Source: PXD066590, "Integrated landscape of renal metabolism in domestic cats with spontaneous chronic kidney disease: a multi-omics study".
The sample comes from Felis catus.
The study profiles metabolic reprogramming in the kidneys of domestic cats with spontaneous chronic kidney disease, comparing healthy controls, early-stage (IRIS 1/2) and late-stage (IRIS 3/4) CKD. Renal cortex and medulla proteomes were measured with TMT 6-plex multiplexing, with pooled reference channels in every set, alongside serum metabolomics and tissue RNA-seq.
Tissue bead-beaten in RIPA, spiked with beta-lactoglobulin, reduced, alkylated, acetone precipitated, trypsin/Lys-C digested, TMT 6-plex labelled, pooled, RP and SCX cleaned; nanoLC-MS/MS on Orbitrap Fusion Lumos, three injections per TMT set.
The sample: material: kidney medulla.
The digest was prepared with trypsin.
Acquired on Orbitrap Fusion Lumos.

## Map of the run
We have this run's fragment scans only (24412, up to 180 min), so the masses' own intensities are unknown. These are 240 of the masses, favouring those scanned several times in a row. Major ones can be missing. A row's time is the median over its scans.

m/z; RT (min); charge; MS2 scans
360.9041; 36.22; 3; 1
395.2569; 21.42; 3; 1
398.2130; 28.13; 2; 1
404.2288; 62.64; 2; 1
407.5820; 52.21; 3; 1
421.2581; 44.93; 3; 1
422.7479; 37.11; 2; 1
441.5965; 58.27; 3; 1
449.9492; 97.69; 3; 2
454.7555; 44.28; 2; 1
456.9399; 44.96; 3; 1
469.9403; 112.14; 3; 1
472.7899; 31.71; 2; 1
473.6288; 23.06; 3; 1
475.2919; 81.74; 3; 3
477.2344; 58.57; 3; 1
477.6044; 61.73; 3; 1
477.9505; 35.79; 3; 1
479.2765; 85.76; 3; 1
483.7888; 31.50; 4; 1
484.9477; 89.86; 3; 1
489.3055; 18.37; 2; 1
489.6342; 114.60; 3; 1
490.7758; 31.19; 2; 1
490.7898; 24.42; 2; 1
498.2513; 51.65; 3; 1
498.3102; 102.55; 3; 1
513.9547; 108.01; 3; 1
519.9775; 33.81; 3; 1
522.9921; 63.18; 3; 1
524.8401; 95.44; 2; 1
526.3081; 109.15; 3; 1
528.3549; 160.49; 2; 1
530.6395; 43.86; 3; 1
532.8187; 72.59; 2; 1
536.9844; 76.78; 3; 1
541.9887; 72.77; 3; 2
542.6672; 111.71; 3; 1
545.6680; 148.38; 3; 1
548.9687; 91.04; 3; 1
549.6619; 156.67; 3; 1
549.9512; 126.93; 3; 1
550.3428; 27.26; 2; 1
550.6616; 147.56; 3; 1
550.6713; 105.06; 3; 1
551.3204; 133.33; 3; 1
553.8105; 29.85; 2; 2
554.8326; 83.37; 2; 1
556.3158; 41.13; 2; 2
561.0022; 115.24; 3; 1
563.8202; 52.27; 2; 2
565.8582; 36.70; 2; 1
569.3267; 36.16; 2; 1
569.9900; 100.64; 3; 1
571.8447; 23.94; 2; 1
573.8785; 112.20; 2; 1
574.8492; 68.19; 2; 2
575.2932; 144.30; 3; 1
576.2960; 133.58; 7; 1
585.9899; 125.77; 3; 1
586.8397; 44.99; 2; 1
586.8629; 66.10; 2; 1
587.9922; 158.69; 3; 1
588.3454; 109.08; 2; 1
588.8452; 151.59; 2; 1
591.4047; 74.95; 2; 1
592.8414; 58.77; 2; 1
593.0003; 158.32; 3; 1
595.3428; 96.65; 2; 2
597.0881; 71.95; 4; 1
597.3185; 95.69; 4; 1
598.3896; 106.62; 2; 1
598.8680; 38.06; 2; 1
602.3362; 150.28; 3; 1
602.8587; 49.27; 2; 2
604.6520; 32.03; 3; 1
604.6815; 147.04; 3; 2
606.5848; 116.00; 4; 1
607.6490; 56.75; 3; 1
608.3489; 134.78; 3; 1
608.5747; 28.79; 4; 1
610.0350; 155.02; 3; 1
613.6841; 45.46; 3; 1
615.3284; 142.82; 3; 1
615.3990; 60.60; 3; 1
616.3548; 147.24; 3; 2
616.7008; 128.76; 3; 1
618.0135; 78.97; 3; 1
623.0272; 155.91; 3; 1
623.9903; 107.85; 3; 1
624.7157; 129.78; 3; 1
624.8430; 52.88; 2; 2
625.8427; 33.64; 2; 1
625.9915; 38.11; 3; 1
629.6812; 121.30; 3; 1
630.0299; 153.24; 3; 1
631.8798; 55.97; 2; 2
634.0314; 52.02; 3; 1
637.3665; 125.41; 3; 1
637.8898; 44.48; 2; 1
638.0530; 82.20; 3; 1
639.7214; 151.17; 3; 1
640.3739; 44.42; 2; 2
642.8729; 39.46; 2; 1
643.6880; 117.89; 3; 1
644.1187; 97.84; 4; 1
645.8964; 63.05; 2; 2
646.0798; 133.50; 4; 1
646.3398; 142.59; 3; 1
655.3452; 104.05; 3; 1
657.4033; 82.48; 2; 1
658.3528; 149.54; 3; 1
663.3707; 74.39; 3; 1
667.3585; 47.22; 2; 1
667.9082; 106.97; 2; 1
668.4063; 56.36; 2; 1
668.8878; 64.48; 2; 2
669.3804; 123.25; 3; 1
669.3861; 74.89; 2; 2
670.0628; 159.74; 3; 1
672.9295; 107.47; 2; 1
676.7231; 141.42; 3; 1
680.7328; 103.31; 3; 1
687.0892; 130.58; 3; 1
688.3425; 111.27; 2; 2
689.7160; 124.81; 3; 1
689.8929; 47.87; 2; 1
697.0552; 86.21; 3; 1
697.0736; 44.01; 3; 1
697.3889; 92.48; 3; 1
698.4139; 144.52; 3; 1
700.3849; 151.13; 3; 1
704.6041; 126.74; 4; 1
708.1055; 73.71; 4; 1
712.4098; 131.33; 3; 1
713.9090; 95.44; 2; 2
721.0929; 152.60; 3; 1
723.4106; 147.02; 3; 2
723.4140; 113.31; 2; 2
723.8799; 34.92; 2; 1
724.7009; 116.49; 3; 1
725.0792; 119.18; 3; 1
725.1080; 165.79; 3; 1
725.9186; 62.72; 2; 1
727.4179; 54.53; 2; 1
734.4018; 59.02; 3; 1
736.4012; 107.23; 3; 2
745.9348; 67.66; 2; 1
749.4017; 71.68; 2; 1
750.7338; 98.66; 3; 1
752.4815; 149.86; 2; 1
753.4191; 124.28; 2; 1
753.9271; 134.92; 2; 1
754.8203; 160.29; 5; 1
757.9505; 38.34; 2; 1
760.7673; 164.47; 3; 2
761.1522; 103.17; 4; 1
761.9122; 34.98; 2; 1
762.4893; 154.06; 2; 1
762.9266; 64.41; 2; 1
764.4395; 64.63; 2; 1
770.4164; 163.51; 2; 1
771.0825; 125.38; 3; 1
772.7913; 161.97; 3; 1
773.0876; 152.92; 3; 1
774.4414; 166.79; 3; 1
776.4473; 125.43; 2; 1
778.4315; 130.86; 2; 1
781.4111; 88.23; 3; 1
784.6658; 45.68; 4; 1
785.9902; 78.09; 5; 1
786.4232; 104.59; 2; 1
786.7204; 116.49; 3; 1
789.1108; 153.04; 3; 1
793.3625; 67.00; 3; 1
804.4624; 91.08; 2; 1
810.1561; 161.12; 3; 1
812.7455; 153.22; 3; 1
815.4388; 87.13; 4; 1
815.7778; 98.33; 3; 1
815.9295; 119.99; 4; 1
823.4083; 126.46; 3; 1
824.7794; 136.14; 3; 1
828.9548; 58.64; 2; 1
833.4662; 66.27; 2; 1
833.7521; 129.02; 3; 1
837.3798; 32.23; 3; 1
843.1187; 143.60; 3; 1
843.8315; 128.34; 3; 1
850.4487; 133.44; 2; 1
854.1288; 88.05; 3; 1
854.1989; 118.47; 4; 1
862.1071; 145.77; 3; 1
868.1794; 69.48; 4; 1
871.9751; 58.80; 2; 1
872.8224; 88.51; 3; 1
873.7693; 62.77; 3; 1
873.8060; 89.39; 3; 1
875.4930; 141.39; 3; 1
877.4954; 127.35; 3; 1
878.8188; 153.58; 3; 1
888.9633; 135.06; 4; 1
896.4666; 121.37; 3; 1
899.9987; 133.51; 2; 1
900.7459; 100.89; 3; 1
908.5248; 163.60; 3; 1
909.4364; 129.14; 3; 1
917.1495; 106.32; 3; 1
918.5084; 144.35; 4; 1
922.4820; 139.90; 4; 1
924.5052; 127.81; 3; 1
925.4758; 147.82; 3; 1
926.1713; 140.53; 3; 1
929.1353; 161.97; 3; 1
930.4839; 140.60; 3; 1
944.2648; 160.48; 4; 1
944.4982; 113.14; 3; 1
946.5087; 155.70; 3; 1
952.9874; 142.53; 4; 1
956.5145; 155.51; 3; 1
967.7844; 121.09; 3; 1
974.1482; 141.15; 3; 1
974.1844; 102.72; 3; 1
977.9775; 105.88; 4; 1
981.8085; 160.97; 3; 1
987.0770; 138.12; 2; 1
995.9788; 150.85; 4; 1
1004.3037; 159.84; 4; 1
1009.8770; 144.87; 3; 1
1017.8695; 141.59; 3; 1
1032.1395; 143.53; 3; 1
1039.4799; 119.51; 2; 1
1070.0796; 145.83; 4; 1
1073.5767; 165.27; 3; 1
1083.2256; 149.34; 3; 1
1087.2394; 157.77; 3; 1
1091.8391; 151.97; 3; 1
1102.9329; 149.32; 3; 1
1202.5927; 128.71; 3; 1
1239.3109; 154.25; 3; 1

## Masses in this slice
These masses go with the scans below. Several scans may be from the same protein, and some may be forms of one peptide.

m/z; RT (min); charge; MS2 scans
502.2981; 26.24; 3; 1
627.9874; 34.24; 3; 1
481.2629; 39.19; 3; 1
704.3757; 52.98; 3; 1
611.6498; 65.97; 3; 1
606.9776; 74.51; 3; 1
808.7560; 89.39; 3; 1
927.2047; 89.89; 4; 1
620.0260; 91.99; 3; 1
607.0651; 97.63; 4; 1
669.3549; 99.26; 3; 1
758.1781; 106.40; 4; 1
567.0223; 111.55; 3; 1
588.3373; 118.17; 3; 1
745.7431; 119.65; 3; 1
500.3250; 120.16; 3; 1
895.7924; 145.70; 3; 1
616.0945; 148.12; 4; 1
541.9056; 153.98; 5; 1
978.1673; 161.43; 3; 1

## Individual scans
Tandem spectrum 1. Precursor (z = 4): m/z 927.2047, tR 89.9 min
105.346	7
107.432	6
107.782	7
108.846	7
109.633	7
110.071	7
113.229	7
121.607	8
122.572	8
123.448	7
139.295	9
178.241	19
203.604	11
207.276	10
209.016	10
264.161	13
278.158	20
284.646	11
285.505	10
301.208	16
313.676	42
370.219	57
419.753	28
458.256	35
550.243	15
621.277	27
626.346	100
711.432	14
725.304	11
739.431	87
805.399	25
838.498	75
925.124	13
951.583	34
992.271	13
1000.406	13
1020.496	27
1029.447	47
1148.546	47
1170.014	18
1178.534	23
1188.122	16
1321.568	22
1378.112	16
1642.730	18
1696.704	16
Assignments:
  110.071 imm(H)
  458.256 b2
  550.243 y4
  621.277 y5
  626.346 b4
  711.432 a5
  739.431 b5
  805.399 y7
  838.498 b6
  925.124 b24^3+
  951.583 b7
  1020.496 y9
  1029.447 y18^2+
  1148.546 y11
  1170.014 y21-17^2+
  1178.534 y21^2+
  1321.568 y24^2+
  1378.112 y25^2+
  1642.730 y15
Rank 1: (tmt)-NNPAIVIIGNN(deam)GQIHYDHQNDGASQALASC(cam)QR (80%); or (tmt)-NNPAIVIIGN(deam)NGQIHYDHQNDGASQALASC(cam)QR (5%)
Positional isomers that this scan does not fully resolve.

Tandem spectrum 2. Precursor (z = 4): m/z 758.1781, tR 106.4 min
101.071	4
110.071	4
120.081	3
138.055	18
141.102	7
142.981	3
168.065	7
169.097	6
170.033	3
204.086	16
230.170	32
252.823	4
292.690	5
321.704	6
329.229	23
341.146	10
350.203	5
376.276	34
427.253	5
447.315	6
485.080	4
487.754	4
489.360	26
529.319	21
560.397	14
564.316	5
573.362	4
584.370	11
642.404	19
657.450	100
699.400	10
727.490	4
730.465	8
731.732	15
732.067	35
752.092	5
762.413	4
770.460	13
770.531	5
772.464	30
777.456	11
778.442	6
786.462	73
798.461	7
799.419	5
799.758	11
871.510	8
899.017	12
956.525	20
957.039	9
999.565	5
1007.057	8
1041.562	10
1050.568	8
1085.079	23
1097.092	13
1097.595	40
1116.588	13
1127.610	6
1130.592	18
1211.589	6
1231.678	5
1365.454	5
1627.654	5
Assignments:
  101.071 imm(Q)
  141.102 int(PA-28)
  169.097 int(PA)
  230.170 whole tag
  329.229 y4^2+
  341.146 int(PQD)
  376.276 y1
  489.360 y2
  529.319 b3
  560.397 y3
  642.404 b4
  657.450 y4
  770.460 b5
  770.531 y5
  777.456 b10-18^2+
  786.462 b10^2+
  871.510 b6
  899.017 b12^2+
  956.525 b13^2+
  999.565 b7
  1007.057 b14^2+
  1041.562 b15-18^2+
  1050.568 b15^2+
  1130.592 b16^2+
Rank 1: (tmt)-GLELQTQQSK(tmt)PQDTSC(cam)LPALK(tmt) (99%)

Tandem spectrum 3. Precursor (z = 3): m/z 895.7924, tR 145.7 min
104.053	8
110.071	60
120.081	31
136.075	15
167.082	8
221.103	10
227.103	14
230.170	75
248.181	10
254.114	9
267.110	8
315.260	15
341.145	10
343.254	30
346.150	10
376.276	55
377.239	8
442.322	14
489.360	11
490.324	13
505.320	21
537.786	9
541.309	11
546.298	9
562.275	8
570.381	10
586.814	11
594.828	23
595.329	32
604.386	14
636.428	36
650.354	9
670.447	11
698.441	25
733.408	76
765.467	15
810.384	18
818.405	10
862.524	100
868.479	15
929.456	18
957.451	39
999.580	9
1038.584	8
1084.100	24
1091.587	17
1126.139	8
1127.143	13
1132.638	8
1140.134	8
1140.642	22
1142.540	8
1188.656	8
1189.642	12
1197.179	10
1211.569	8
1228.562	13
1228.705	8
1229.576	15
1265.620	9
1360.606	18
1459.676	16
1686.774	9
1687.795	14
Assignments:
  104.053 imm(M)
  110.071 imm(H)
  120.081 imm(F)
  230.170 whole tag
  315.260 a1
  343.254 b1
  376.276 y1
  489.360 y2
  490.324 b2
  636.428 y3
  650.354 b3
  765.467 y4
  810.384 b4
  862.524 y5
  929.456 a5
  957.451 b5
  999.580 y6
  1228.562 b8
  1229.576 b8 M+1
Rank 1: (tmt)-LFC(cam)C(cam)FPSSMVVEHPEFLK(tmt) (99%)

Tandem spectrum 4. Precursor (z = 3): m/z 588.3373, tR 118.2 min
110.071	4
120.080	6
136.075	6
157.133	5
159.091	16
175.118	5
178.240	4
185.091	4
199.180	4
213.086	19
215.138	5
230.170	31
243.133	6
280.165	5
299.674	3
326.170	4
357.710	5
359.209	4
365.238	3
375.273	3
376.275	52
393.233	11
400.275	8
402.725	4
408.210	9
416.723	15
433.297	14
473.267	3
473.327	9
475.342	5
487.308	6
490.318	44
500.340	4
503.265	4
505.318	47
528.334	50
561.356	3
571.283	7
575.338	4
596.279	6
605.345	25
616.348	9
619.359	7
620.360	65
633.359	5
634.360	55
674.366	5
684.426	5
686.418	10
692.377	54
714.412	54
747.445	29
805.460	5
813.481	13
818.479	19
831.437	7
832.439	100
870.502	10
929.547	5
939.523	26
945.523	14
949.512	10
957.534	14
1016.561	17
Assignments: -
Rank 1: no reliable match

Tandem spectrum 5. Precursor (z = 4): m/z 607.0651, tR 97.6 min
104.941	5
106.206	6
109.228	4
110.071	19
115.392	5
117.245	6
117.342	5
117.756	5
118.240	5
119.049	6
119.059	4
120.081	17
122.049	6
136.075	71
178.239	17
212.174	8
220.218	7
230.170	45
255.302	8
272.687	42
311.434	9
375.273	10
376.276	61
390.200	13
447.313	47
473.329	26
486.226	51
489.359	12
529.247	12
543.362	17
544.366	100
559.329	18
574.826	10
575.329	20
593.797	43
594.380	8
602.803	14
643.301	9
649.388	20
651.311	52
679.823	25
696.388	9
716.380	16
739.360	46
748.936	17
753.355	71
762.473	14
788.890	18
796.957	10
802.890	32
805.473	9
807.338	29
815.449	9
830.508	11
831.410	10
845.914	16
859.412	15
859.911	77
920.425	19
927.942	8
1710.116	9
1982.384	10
Assignments:
  120.081 imm(F)
  136.075 imm(Y)
  230.170 whole tag
  272.687 y3^2+
  376.276 y1
  390.200 b1
  447.313 y2
  544.366 y3
  593.797 b8^2+
  602.803 prec-17^4+
  651.311 b9^2+
  679.823 b10^2+
  753.355 b11^2+
  802.890 b12^2+
  859.911 b13^2+
Rank 1: (tmt)-C(cam)PFPSRPDN(deam)GFVNYPAK(tmt) (98%)

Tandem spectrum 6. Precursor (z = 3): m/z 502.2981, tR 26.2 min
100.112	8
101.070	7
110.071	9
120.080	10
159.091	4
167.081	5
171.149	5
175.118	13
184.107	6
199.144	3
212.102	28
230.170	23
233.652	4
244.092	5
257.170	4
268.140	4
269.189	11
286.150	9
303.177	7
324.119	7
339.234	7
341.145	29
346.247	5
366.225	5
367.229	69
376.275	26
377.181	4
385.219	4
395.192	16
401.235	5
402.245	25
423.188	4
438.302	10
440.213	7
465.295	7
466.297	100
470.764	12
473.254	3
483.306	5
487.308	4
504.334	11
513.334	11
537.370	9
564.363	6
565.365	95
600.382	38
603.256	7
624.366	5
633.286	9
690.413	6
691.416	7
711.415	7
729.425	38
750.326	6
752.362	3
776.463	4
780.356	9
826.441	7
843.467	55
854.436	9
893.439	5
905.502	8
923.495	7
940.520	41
Assignments:
  101.070 imm(Q)
  110.071 imm(H)
  171.149 int(VV-28)
  175.118 y1
  184.107 int(PN-28)
  199.144 int(VV)
  212.102 int(PN)
  230.170 whole tag
  233.652 b2^2+
  244.092 int(NE)
  286.150 y2-17
  303.177 y2
  339.234 a1
  341.145 int(PNE)
  367.229 b1
  385.219 y3-17
  402.245 y3
  438.302 a2
  440.213 int(VPNE)
  466.297 b2
  470.764 y8^2+
  483.306 y4-18
  537.370 a3
  565.365 b3
  600.382 y5
  711.415 y6-18
  729.425 y6
  776.463 b5
  826.441 y7-17
  843.467 y7
  905.502 b6
  923.495 y8-17
  940.520 y8
Rank 1: (tmt)-HVVPNEVVVQR (99%)

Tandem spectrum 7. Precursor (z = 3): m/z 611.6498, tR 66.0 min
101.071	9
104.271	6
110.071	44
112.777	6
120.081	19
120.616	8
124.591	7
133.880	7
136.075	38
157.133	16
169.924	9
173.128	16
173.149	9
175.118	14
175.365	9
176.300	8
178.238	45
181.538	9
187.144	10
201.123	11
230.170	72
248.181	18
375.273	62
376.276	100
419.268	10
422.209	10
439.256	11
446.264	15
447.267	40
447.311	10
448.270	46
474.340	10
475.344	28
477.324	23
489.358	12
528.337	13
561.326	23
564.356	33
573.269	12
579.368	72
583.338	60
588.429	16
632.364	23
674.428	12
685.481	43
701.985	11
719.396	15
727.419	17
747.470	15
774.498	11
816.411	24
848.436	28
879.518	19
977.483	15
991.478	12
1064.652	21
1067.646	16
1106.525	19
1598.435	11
Assignments:
  136.075 imm(Y)
  230.170 whole tag
  376.276 y1
  477.324 y2
  561.326 b3
  564.356 y3
  632.364 b4
  719.396 b5
  727.419 y4
  848.436 b6
  977.483 b7
  1106.525 b8
Rank 1: (tmt)-SLMASEEEYSTK(tmt) (99%)

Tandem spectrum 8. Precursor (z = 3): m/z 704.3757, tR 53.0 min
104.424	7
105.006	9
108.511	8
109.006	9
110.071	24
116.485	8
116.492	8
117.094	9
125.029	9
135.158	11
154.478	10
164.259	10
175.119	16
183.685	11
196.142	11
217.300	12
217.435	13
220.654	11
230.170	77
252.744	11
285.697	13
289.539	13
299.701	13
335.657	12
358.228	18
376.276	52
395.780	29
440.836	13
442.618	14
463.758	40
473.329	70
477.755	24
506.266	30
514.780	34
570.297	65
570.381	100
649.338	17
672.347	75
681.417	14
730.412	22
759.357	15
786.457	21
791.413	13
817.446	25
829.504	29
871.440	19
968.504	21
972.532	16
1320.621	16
Assignments:
  110.071 imm(H)
  230.170 whole tag
  285.697 y3^2+
  376.276 y1
  473.329 y2
  477.755 b6^2+
  506.266 b7^2+
  570.297 b8^2+
  570.381 b3
  681.417 y4-18
  730.412 b4
  786.457 y5
  817.446 b5
  972.532 y6
Rank 1: (tmt)-NIIC(cam)SHGQWSEPPK(tmt) (99%)

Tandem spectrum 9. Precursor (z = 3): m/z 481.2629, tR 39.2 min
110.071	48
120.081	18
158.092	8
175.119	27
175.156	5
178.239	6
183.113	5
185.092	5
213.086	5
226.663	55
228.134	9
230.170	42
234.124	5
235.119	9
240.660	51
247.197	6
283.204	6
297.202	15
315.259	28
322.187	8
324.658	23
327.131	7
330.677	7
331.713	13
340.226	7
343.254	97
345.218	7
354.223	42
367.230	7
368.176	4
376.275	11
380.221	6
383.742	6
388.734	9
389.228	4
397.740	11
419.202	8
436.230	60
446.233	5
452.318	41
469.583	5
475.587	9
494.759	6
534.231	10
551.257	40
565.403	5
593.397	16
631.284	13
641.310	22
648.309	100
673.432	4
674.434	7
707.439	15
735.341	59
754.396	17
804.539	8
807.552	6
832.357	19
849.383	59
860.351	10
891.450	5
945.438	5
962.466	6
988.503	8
Assignments:
  110.071 imm(H)
  120.081 imm(F)
  158.092 y1-17
  175.119 y1
  185.092 int(SP)
  213.086 int(PD)
  228.134 int(LN)
  230.170 whole tag
  240.660 b2^2+
  297.202 b3^2+
  315.259 a1
  322.187 y2
  324.658 y5^2+
  327.131 int(PDN)
  343.254 b1
  345.218 b4-18^2+
  354.223 b4^2+
  368.176 y6^2+
  388.734 b5-18^2+
  389.228 b5-17^2+
  397.740 b5^2+
  419.202 y3-17
  436.230 y3
  452.318 a2
  475.587 prec-17^3+
  534.231 y4-17
  551.257 y4
  565.403 a3
  593.397 b3
  631.284 y5-17
  648.309 y5
  707.439 b4
  735.341 y6
  832.357 y7-17
  849.383 y7
  945.438 y8-17
  962.466 y8
Rank 1: (tmt)-LHLNSPDNFR (99%)

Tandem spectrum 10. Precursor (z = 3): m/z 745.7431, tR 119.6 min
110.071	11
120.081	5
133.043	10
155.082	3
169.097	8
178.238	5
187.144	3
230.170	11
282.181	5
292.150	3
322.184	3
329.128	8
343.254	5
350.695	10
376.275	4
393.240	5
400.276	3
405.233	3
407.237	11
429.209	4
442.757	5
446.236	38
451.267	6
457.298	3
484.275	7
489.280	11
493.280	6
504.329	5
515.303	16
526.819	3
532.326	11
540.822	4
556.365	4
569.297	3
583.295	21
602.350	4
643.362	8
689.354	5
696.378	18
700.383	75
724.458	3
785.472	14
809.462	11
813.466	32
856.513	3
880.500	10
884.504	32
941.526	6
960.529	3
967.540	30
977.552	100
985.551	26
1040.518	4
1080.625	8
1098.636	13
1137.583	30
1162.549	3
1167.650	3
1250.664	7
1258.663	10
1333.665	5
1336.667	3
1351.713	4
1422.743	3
Assignments:
  110.071 imm(H)
  133.043 imm(C(cam))
  169.097 int(PA)
  230.170 whole tag
  282.181 int(PAL)
  292.150 y5^2+
  329.128 int(C(cam)PA)
  343.254 b1
  400.276 b2
  405.233 y7^2+
  429.209 y4-17
  446.236 y4
  489.280 y9^2+
  515.303 b3
  532.326 int(PALLH)
  569.297 y10^2+
  583.295 y5
  643.362 b4
  696.378 y6
  700.383 b5
  785.472 a6
  809.462 y7
  813.466 b6
  856.513 a7
  880.500 y8
  884.504 b7
  960.529 y9-17
  967.540 b8-18
  977.552 y9
  985.551 b8
  1080.625 b9-18
  1098.636 b9
  1137.583 y10
  1250.664 y11
  1258.663 b10
  1351.713 y12
  1422.743 y13
Rank 1: (tmt)-LGDQGIATLC(cam)PALLHPSSR (99%)

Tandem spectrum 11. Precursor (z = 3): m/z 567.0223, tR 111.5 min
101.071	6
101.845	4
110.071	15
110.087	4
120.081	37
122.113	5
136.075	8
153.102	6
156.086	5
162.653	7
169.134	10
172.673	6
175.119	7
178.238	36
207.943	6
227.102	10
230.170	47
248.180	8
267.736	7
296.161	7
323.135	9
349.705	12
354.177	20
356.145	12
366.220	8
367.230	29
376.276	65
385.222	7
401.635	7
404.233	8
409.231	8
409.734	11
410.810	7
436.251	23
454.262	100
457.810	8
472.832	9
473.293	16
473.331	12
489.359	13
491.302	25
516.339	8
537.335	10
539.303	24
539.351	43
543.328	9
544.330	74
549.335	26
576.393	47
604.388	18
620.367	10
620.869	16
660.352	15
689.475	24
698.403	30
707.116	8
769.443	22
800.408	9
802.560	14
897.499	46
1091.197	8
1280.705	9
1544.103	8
Assignments:
  101.071 imm(Q)
  230.170 whole tag
  354.177 int(PGAQ)
  376.276 y1
  473.293 b3
  489.359 y2
  516.339 a4
  544.330 b4
  576.393 y3
  689.475 y4
  698.403 b6
  769.443 b7
  802.560 y5
  897.499 b8
Rank 1: (tmt)-SGVAPGAQILSIK(tmt) (99%)

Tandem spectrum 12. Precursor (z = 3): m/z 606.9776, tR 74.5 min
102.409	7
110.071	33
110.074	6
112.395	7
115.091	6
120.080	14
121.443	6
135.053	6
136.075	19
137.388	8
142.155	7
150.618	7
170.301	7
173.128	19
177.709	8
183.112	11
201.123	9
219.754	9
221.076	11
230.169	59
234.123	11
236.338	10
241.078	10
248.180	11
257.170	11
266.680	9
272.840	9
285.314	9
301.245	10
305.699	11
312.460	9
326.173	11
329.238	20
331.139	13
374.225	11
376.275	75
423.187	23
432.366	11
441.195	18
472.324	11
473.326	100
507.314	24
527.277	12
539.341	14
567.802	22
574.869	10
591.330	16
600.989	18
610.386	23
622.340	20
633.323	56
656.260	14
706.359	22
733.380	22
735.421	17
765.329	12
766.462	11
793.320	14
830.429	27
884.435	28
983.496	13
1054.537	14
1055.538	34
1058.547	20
Assignments: -
Rank 1: unidentified

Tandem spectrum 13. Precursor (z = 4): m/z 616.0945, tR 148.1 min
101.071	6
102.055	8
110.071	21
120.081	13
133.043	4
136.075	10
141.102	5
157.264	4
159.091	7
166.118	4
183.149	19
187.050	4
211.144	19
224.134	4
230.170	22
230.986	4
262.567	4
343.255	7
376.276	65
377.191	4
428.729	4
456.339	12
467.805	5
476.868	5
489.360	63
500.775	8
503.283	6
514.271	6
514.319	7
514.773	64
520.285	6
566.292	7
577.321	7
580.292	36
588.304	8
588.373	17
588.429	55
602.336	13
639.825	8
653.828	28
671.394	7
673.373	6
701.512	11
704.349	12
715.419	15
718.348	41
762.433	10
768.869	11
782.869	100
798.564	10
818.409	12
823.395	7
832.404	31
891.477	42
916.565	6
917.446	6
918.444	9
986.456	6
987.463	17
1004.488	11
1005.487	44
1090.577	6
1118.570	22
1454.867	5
Assignments:
  102.055 imm(E)
  110.071 imm(H)
  120.081 imm(F)
  183.149 int(PI-28)
  211.144 int(PI)
  230.170 whole tag
  376.276 y1
  489.360 y2
  514.319 b3
  514.773 b7^2+
  580.292 b8^2+
  588.429 y3
  653.828 b9^2+
  701.512 y4
  718.348 b10^2+
  762.433 b5
  782.869 b11^2+
  798.564 y5
  823.395 b12-18^2+
  832.404 b12^2+
  891.477 b6
Rank 1: (tmt)-GNITFEHMFEEVPIVIK(tmt) (99%)

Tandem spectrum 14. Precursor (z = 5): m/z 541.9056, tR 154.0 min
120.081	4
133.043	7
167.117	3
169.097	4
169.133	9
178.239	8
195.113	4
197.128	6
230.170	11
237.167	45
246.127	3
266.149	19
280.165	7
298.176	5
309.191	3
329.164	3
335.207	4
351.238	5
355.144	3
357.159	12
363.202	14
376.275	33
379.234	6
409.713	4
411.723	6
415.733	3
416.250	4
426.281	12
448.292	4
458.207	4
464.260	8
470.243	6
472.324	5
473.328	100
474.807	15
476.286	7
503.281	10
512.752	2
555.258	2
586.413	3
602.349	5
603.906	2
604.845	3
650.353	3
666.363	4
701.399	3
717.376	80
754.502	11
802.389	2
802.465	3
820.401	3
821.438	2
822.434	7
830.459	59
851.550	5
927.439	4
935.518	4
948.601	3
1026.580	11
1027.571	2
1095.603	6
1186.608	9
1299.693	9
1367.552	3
Assignments:
  133.043 imm(C(cam))
  167.117 int(PP-28)
  169.097 int(PA)
  169.133 int(PV-28)
  195.113 int(PP)
  197.128 int(PV)
  230.170 whole tag
  237.167 y2^2+
  266.149 int(PPA)
  280.165 int(PVT-18)
  298.176 int(PVT)
  355.144 int(C(cam)PP)
  357.159 int(PVC(cam))
  363.202 int(PPPA)
  376.275 y1
  379.234 int(PPAI)
  416.250 b1
  426.281 y6^2+
  458.207 int(PVTC(cam))
  470.243 int(LPVC(cam))
  473.328 y2
  474.807 y7^2+
  476.286 int(PPPAI)
  503.281 b2
  555.258 int(PVTC(cam)P)
  586.413 y3
  602.349 b3
  666.363 int(PVC(cam)LPV)
  717.376 b4
  754.502 y5
  802.465 a5
  830.459 b5
  851.550 y6
  948.601 y7
  1026.580 b7
  1186.608 b8
  1299.693 b9
Rank 1: (tmt)-WSVDLPVC(cam)LPVTC(cam)PPPAIPK(tmt) with an M+1 precursor (99%)

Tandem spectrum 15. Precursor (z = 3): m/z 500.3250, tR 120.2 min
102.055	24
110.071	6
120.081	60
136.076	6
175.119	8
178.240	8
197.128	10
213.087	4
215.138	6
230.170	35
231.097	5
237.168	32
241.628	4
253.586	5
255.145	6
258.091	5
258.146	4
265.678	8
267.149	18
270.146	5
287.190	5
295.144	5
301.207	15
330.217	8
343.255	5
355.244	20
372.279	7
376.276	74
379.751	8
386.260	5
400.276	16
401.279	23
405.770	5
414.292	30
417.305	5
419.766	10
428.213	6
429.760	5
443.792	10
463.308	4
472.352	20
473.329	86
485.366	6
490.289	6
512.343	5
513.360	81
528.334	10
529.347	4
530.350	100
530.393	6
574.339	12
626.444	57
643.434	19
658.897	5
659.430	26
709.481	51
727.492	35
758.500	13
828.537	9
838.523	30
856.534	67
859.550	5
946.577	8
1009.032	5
Assignments:
  102.055 imm(E)
  197.128 int(LT-18)
  213.087 int(TE-18)
  215.138 int(LT)
  230.170 whole tag
  231.097 int(TE)
  237.168 y2^2+
  265.678 y3^2+
  301.207 b1
  376.276 y1
  414.292 b2
  473.329 y2
  485.366 a3
  512.343 y3-18
  513.360 b3
  530.350 y3
  626.444 b4
  643.434 y4
  709.481 b5-18
  727.492 b5
  828.537 a6
  838.523 b6-18
  856.534 b6
Rank 1: (tmt)-ALVLTEIGPK(tmt) (99%)

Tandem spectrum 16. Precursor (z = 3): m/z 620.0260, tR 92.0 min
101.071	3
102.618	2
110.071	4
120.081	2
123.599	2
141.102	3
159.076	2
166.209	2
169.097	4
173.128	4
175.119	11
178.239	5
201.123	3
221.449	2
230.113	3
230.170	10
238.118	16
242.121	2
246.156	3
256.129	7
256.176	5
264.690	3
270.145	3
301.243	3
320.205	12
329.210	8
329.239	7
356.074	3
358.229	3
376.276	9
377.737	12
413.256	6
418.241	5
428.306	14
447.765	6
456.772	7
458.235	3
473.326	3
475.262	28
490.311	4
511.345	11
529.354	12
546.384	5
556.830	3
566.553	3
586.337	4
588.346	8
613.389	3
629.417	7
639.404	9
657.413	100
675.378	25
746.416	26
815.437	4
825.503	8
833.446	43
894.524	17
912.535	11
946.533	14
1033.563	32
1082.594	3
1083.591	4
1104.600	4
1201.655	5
Assignments:
  101.071 imm(Q)
  141.102 int(PA-28)
  159.076 int(AS)
  169.097 int(PA)
  173.128 int(VT-28)
  175.119 y1
  201.123 int(VT)
  230.113 int(TQ)
  230.170 whole tag
  238.118 int(PAS-18)
  246.156 y2
  256.129 int(PAS)
  301.243 a1
  329.239 b1
  418.241 y4
  428.306 b2
  458.235 y5-17
  475.262 y5
  511.345 b3-18
  529.354 b3
  588.346 y6
  629.417 a4
  639.404 b4-18
  657.413 b4
  675.378 y7
  746.416 y8
  815.437 y9-18
  825.503 b6
  833.446 y9
  894.524 b7-18
  912.535 b7
  946.533 y10
  1033.563 y11
  1104.600 y12
  1201.655 y13
Rank 1: (tmt)-VVTQPASLSASLGATAR (99%)

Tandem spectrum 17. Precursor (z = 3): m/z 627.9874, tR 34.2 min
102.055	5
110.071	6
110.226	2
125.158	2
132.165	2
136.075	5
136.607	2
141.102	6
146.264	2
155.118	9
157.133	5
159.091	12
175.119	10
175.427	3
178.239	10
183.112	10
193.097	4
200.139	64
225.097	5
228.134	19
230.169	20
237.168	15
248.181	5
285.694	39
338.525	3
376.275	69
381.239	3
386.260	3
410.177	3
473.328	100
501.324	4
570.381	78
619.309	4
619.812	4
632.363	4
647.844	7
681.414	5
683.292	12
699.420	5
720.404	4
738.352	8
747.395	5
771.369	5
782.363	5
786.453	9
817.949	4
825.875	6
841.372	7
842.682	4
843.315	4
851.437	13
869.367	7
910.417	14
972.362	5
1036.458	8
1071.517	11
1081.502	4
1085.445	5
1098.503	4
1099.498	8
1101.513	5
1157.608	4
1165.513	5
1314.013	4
Relative to scan 8, the neutral mass is about 229.16 Da lighter. The peaks in common include that scan's y1, y2, y3^2+ and y5.
Assignments:
  102.055 imm(E)
  110.071 imm(H)
  159.091 imm(W)
  200.139 a2
  225.097 int(SH)
  228.134 b2
  230.169 whole tag
  237.168 y2^2+
  285.694 y3^2+
  376.275 y1
  410.177 int(SHGQ)
  473.328 y2
  570.381 y3
  647.844 y9^2+
  681.414 y4-18
  699.420 y4
  771.369 y11^2+
  782.363 b7
  786.453 y5
  910.417 b8
  1157.608 y8
  1165.513 b10-18
Rank 1: NIIC(cam)SHGQWSEPPK(tmt) (99%)

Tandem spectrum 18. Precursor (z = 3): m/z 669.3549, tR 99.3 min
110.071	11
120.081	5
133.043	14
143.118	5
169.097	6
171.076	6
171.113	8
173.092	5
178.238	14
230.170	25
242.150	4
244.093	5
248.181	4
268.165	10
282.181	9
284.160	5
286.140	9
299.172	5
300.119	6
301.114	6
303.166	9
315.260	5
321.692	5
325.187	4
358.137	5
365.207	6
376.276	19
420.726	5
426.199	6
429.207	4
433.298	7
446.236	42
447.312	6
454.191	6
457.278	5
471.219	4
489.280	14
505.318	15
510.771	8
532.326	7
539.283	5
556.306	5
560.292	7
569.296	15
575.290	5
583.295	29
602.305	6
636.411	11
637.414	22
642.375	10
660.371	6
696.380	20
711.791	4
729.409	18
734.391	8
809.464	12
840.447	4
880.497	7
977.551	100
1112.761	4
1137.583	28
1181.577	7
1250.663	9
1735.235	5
Against scan 10, this peptide measures about 229.16 Da lighter. Shared peaks include scan 10's y6, y7, y8, y9, y9^2+, y10, y10^2+ and y11. Shifted by that mass: that scan's b2 to 171.113, b3 to 286.140, b5 to 471.219.
Assignments:
  110.071 imm(H)
  133.043 imm(C(cam))
  143.118 a2
  169.097 int(PA)
  171.113 b2
  173.092 int(AT)
  242.150 int(GIA)
  244.093 int(DQ)
  282.181 int(PAL)
  286.140 b3
  299.172 int(QGI)
  301.114 int(GDQ)
  358.137 int(GDQG)
  429.207 y4-17
  446.236 y4
  454.191 b5-17
  471.219 b5
  489.280 y9^2+
  532.326 int(PALLH)
  560.292 y10-18^2+
  569.296 y10^2+
  583.295 y5
  696.380 y6
  809.464 y7
  880.497 y8
  977.551 y9
  1137.583 y10
  1250.663 y11
Rank 1: LGDQGIATLC(cam)PALLHPSSR (99%)

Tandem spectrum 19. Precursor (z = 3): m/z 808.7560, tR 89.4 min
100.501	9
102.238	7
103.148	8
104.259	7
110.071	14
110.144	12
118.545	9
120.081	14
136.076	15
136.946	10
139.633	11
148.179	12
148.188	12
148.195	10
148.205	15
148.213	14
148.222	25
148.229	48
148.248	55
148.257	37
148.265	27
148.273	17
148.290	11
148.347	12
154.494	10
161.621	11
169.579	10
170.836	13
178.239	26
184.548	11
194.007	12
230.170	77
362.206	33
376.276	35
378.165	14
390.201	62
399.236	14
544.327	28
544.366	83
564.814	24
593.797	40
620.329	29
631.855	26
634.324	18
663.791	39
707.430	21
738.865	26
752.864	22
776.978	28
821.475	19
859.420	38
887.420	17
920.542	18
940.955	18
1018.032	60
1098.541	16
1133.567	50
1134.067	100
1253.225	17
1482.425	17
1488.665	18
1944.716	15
Relative to scan 5, this peptide measures about 0.99 Da lighter. The peaks in common include that scan's b1, b8^2+, y1 and y3. Moved by the same mass, divided by the ion's charge: that scan's b11^2+ to 752.864, b13^2+ to 859.420.
Assignments:
  120.081 imm(F)
  136.076 imm(Y)
  230.170 whole tag
  362.206 a1
  376.276 y1
  390.201 b1
  544.366 y3
  593.797 b8^2+
  634.324 b3
  707.430 y4
  752.864 b11^2+
  821.475 y5
  859.420 b13^2+
  920.542 y6
  940.955 b14^2+
  1018.032 y16^2+
Rank 1: (tmt)-C(cam)PFPSRPDNGFVNYPAK(tmt) (99%)

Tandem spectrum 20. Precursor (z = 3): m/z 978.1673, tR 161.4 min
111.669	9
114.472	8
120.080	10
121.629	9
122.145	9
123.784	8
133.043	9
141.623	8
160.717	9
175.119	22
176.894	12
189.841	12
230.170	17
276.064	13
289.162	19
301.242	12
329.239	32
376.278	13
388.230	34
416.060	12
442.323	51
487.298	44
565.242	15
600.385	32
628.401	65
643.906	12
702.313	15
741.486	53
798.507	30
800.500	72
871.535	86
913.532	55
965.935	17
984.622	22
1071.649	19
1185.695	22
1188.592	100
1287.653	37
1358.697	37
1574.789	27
Assignments:
  133.043 imm(C(cam))
  175.119 y1
  230.170 whole tag
  276.064 int(DC(cam))
  289.162 y2
  301.242 a1
  329.239 b1
  388.230 y3
  442.323 b2
  487.298 y4
  600.385 y5
  628.401 b3
  741.486 b4
  798.507 b5
  800.500 y7
  871.535 y8
  913.532 b6
  984.622 y9
  1071.649 y10
  1185.695 y11
  1188.592 b8
  1287.653 b9
  1358.697 b10
  1574.789 y15
Rank 1: (tmt)-VLWLGDC(cam)DVAN(deam)GGC(cam)NSLASLLVVNR (85%)

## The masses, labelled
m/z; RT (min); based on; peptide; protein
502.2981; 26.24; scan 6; (tmt)-HVVPNEVVVQR; GSN
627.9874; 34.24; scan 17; NIIC(cam)SHGQWSEPPK(tmt); Sushi domain-containing protein (A0ABI7WAM4)
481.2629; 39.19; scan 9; (tmt)-LHLNSPDNFR; MYO6
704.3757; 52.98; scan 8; (tmt)-NIIC(cam)SHGQWSEPPK(tmt); Sushi domain-containing protein (A0ABI7WAM4)
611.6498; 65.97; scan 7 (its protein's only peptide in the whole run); (tmt)-SLMASEEEYSTK(tmt); TPM2 (rests on one peptide)
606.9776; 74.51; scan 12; no label; -
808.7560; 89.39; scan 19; (tmt)-C(cam)PFPSRPDNGFVNYPAK(tmt); APOH
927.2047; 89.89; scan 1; (tmt)-NNPAIVIIGNN(deam)GQIHYDHQNDGASQALASC(cam)QR (site uncertain); LMAN1
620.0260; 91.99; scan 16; (tmt)-VVTQPASLSASLGATAR; Ig lambda variable (A0A291NHA2)
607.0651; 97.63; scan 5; (tmt)-C(cam)PFPSRPDN(deam)GFVNYPAK(tmt); APOH
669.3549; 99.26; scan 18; LGDQGIATLC(cam)PALLHPSSR; RNH1
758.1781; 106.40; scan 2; (tmt)-GLELQTQQSK(tmt)PQDTSC(cam)LPALK(tmt); PITRM1
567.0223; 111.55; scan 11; (tmt)-SGVAPGAQILSIK(tmt); TPP2
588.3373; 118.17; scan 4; no label; -
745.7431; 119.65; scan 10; (tmt)-LGDQGIATLC(cam)PALLHPSSR; RNH1
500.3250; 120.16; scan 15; (tmt)-ALVLTEIGPK(tmt); IMPA2
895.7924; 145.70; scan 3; (tmt)-LFC(cam)C(cam)FPSSMVVEHPEFLK(tmt); GSN
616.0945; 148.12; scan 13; (tmt)-GNITFEHMFEEVPIVIK(tmt); EIF3H
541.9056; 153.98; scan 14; (tmt)-WSVDLPVC(cam)LPVTC(cam)PPPAIPK(tmt) with an M+1 precursor; APOH
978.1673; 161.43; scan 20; (tmt)-VLWLGDC(cam)DVAN(deam)GGC(cam)NSLASLLVVNR; RNH1

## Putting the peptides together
- Scans 3 and 6: 2 peptides of Gelsolin (GSN, A0ABI7X5E1). These scans cover residues 4-21 and 138-148 of its 742 residues.
- Scans 5, 14 and 19: 2 peptides of Beta-2-glycoprotein 1 (APOH, A0ABI7X0U0). These scans cover residues 130-149 and 205-221 of its 345 residues.
- Scans 10, 18 and 20: 2 peptides of Ribonuclease inhibitor (RNH1, A0ABI7W5Q9). These scans cover residues 277-295 and 412-436 of its 499 residues.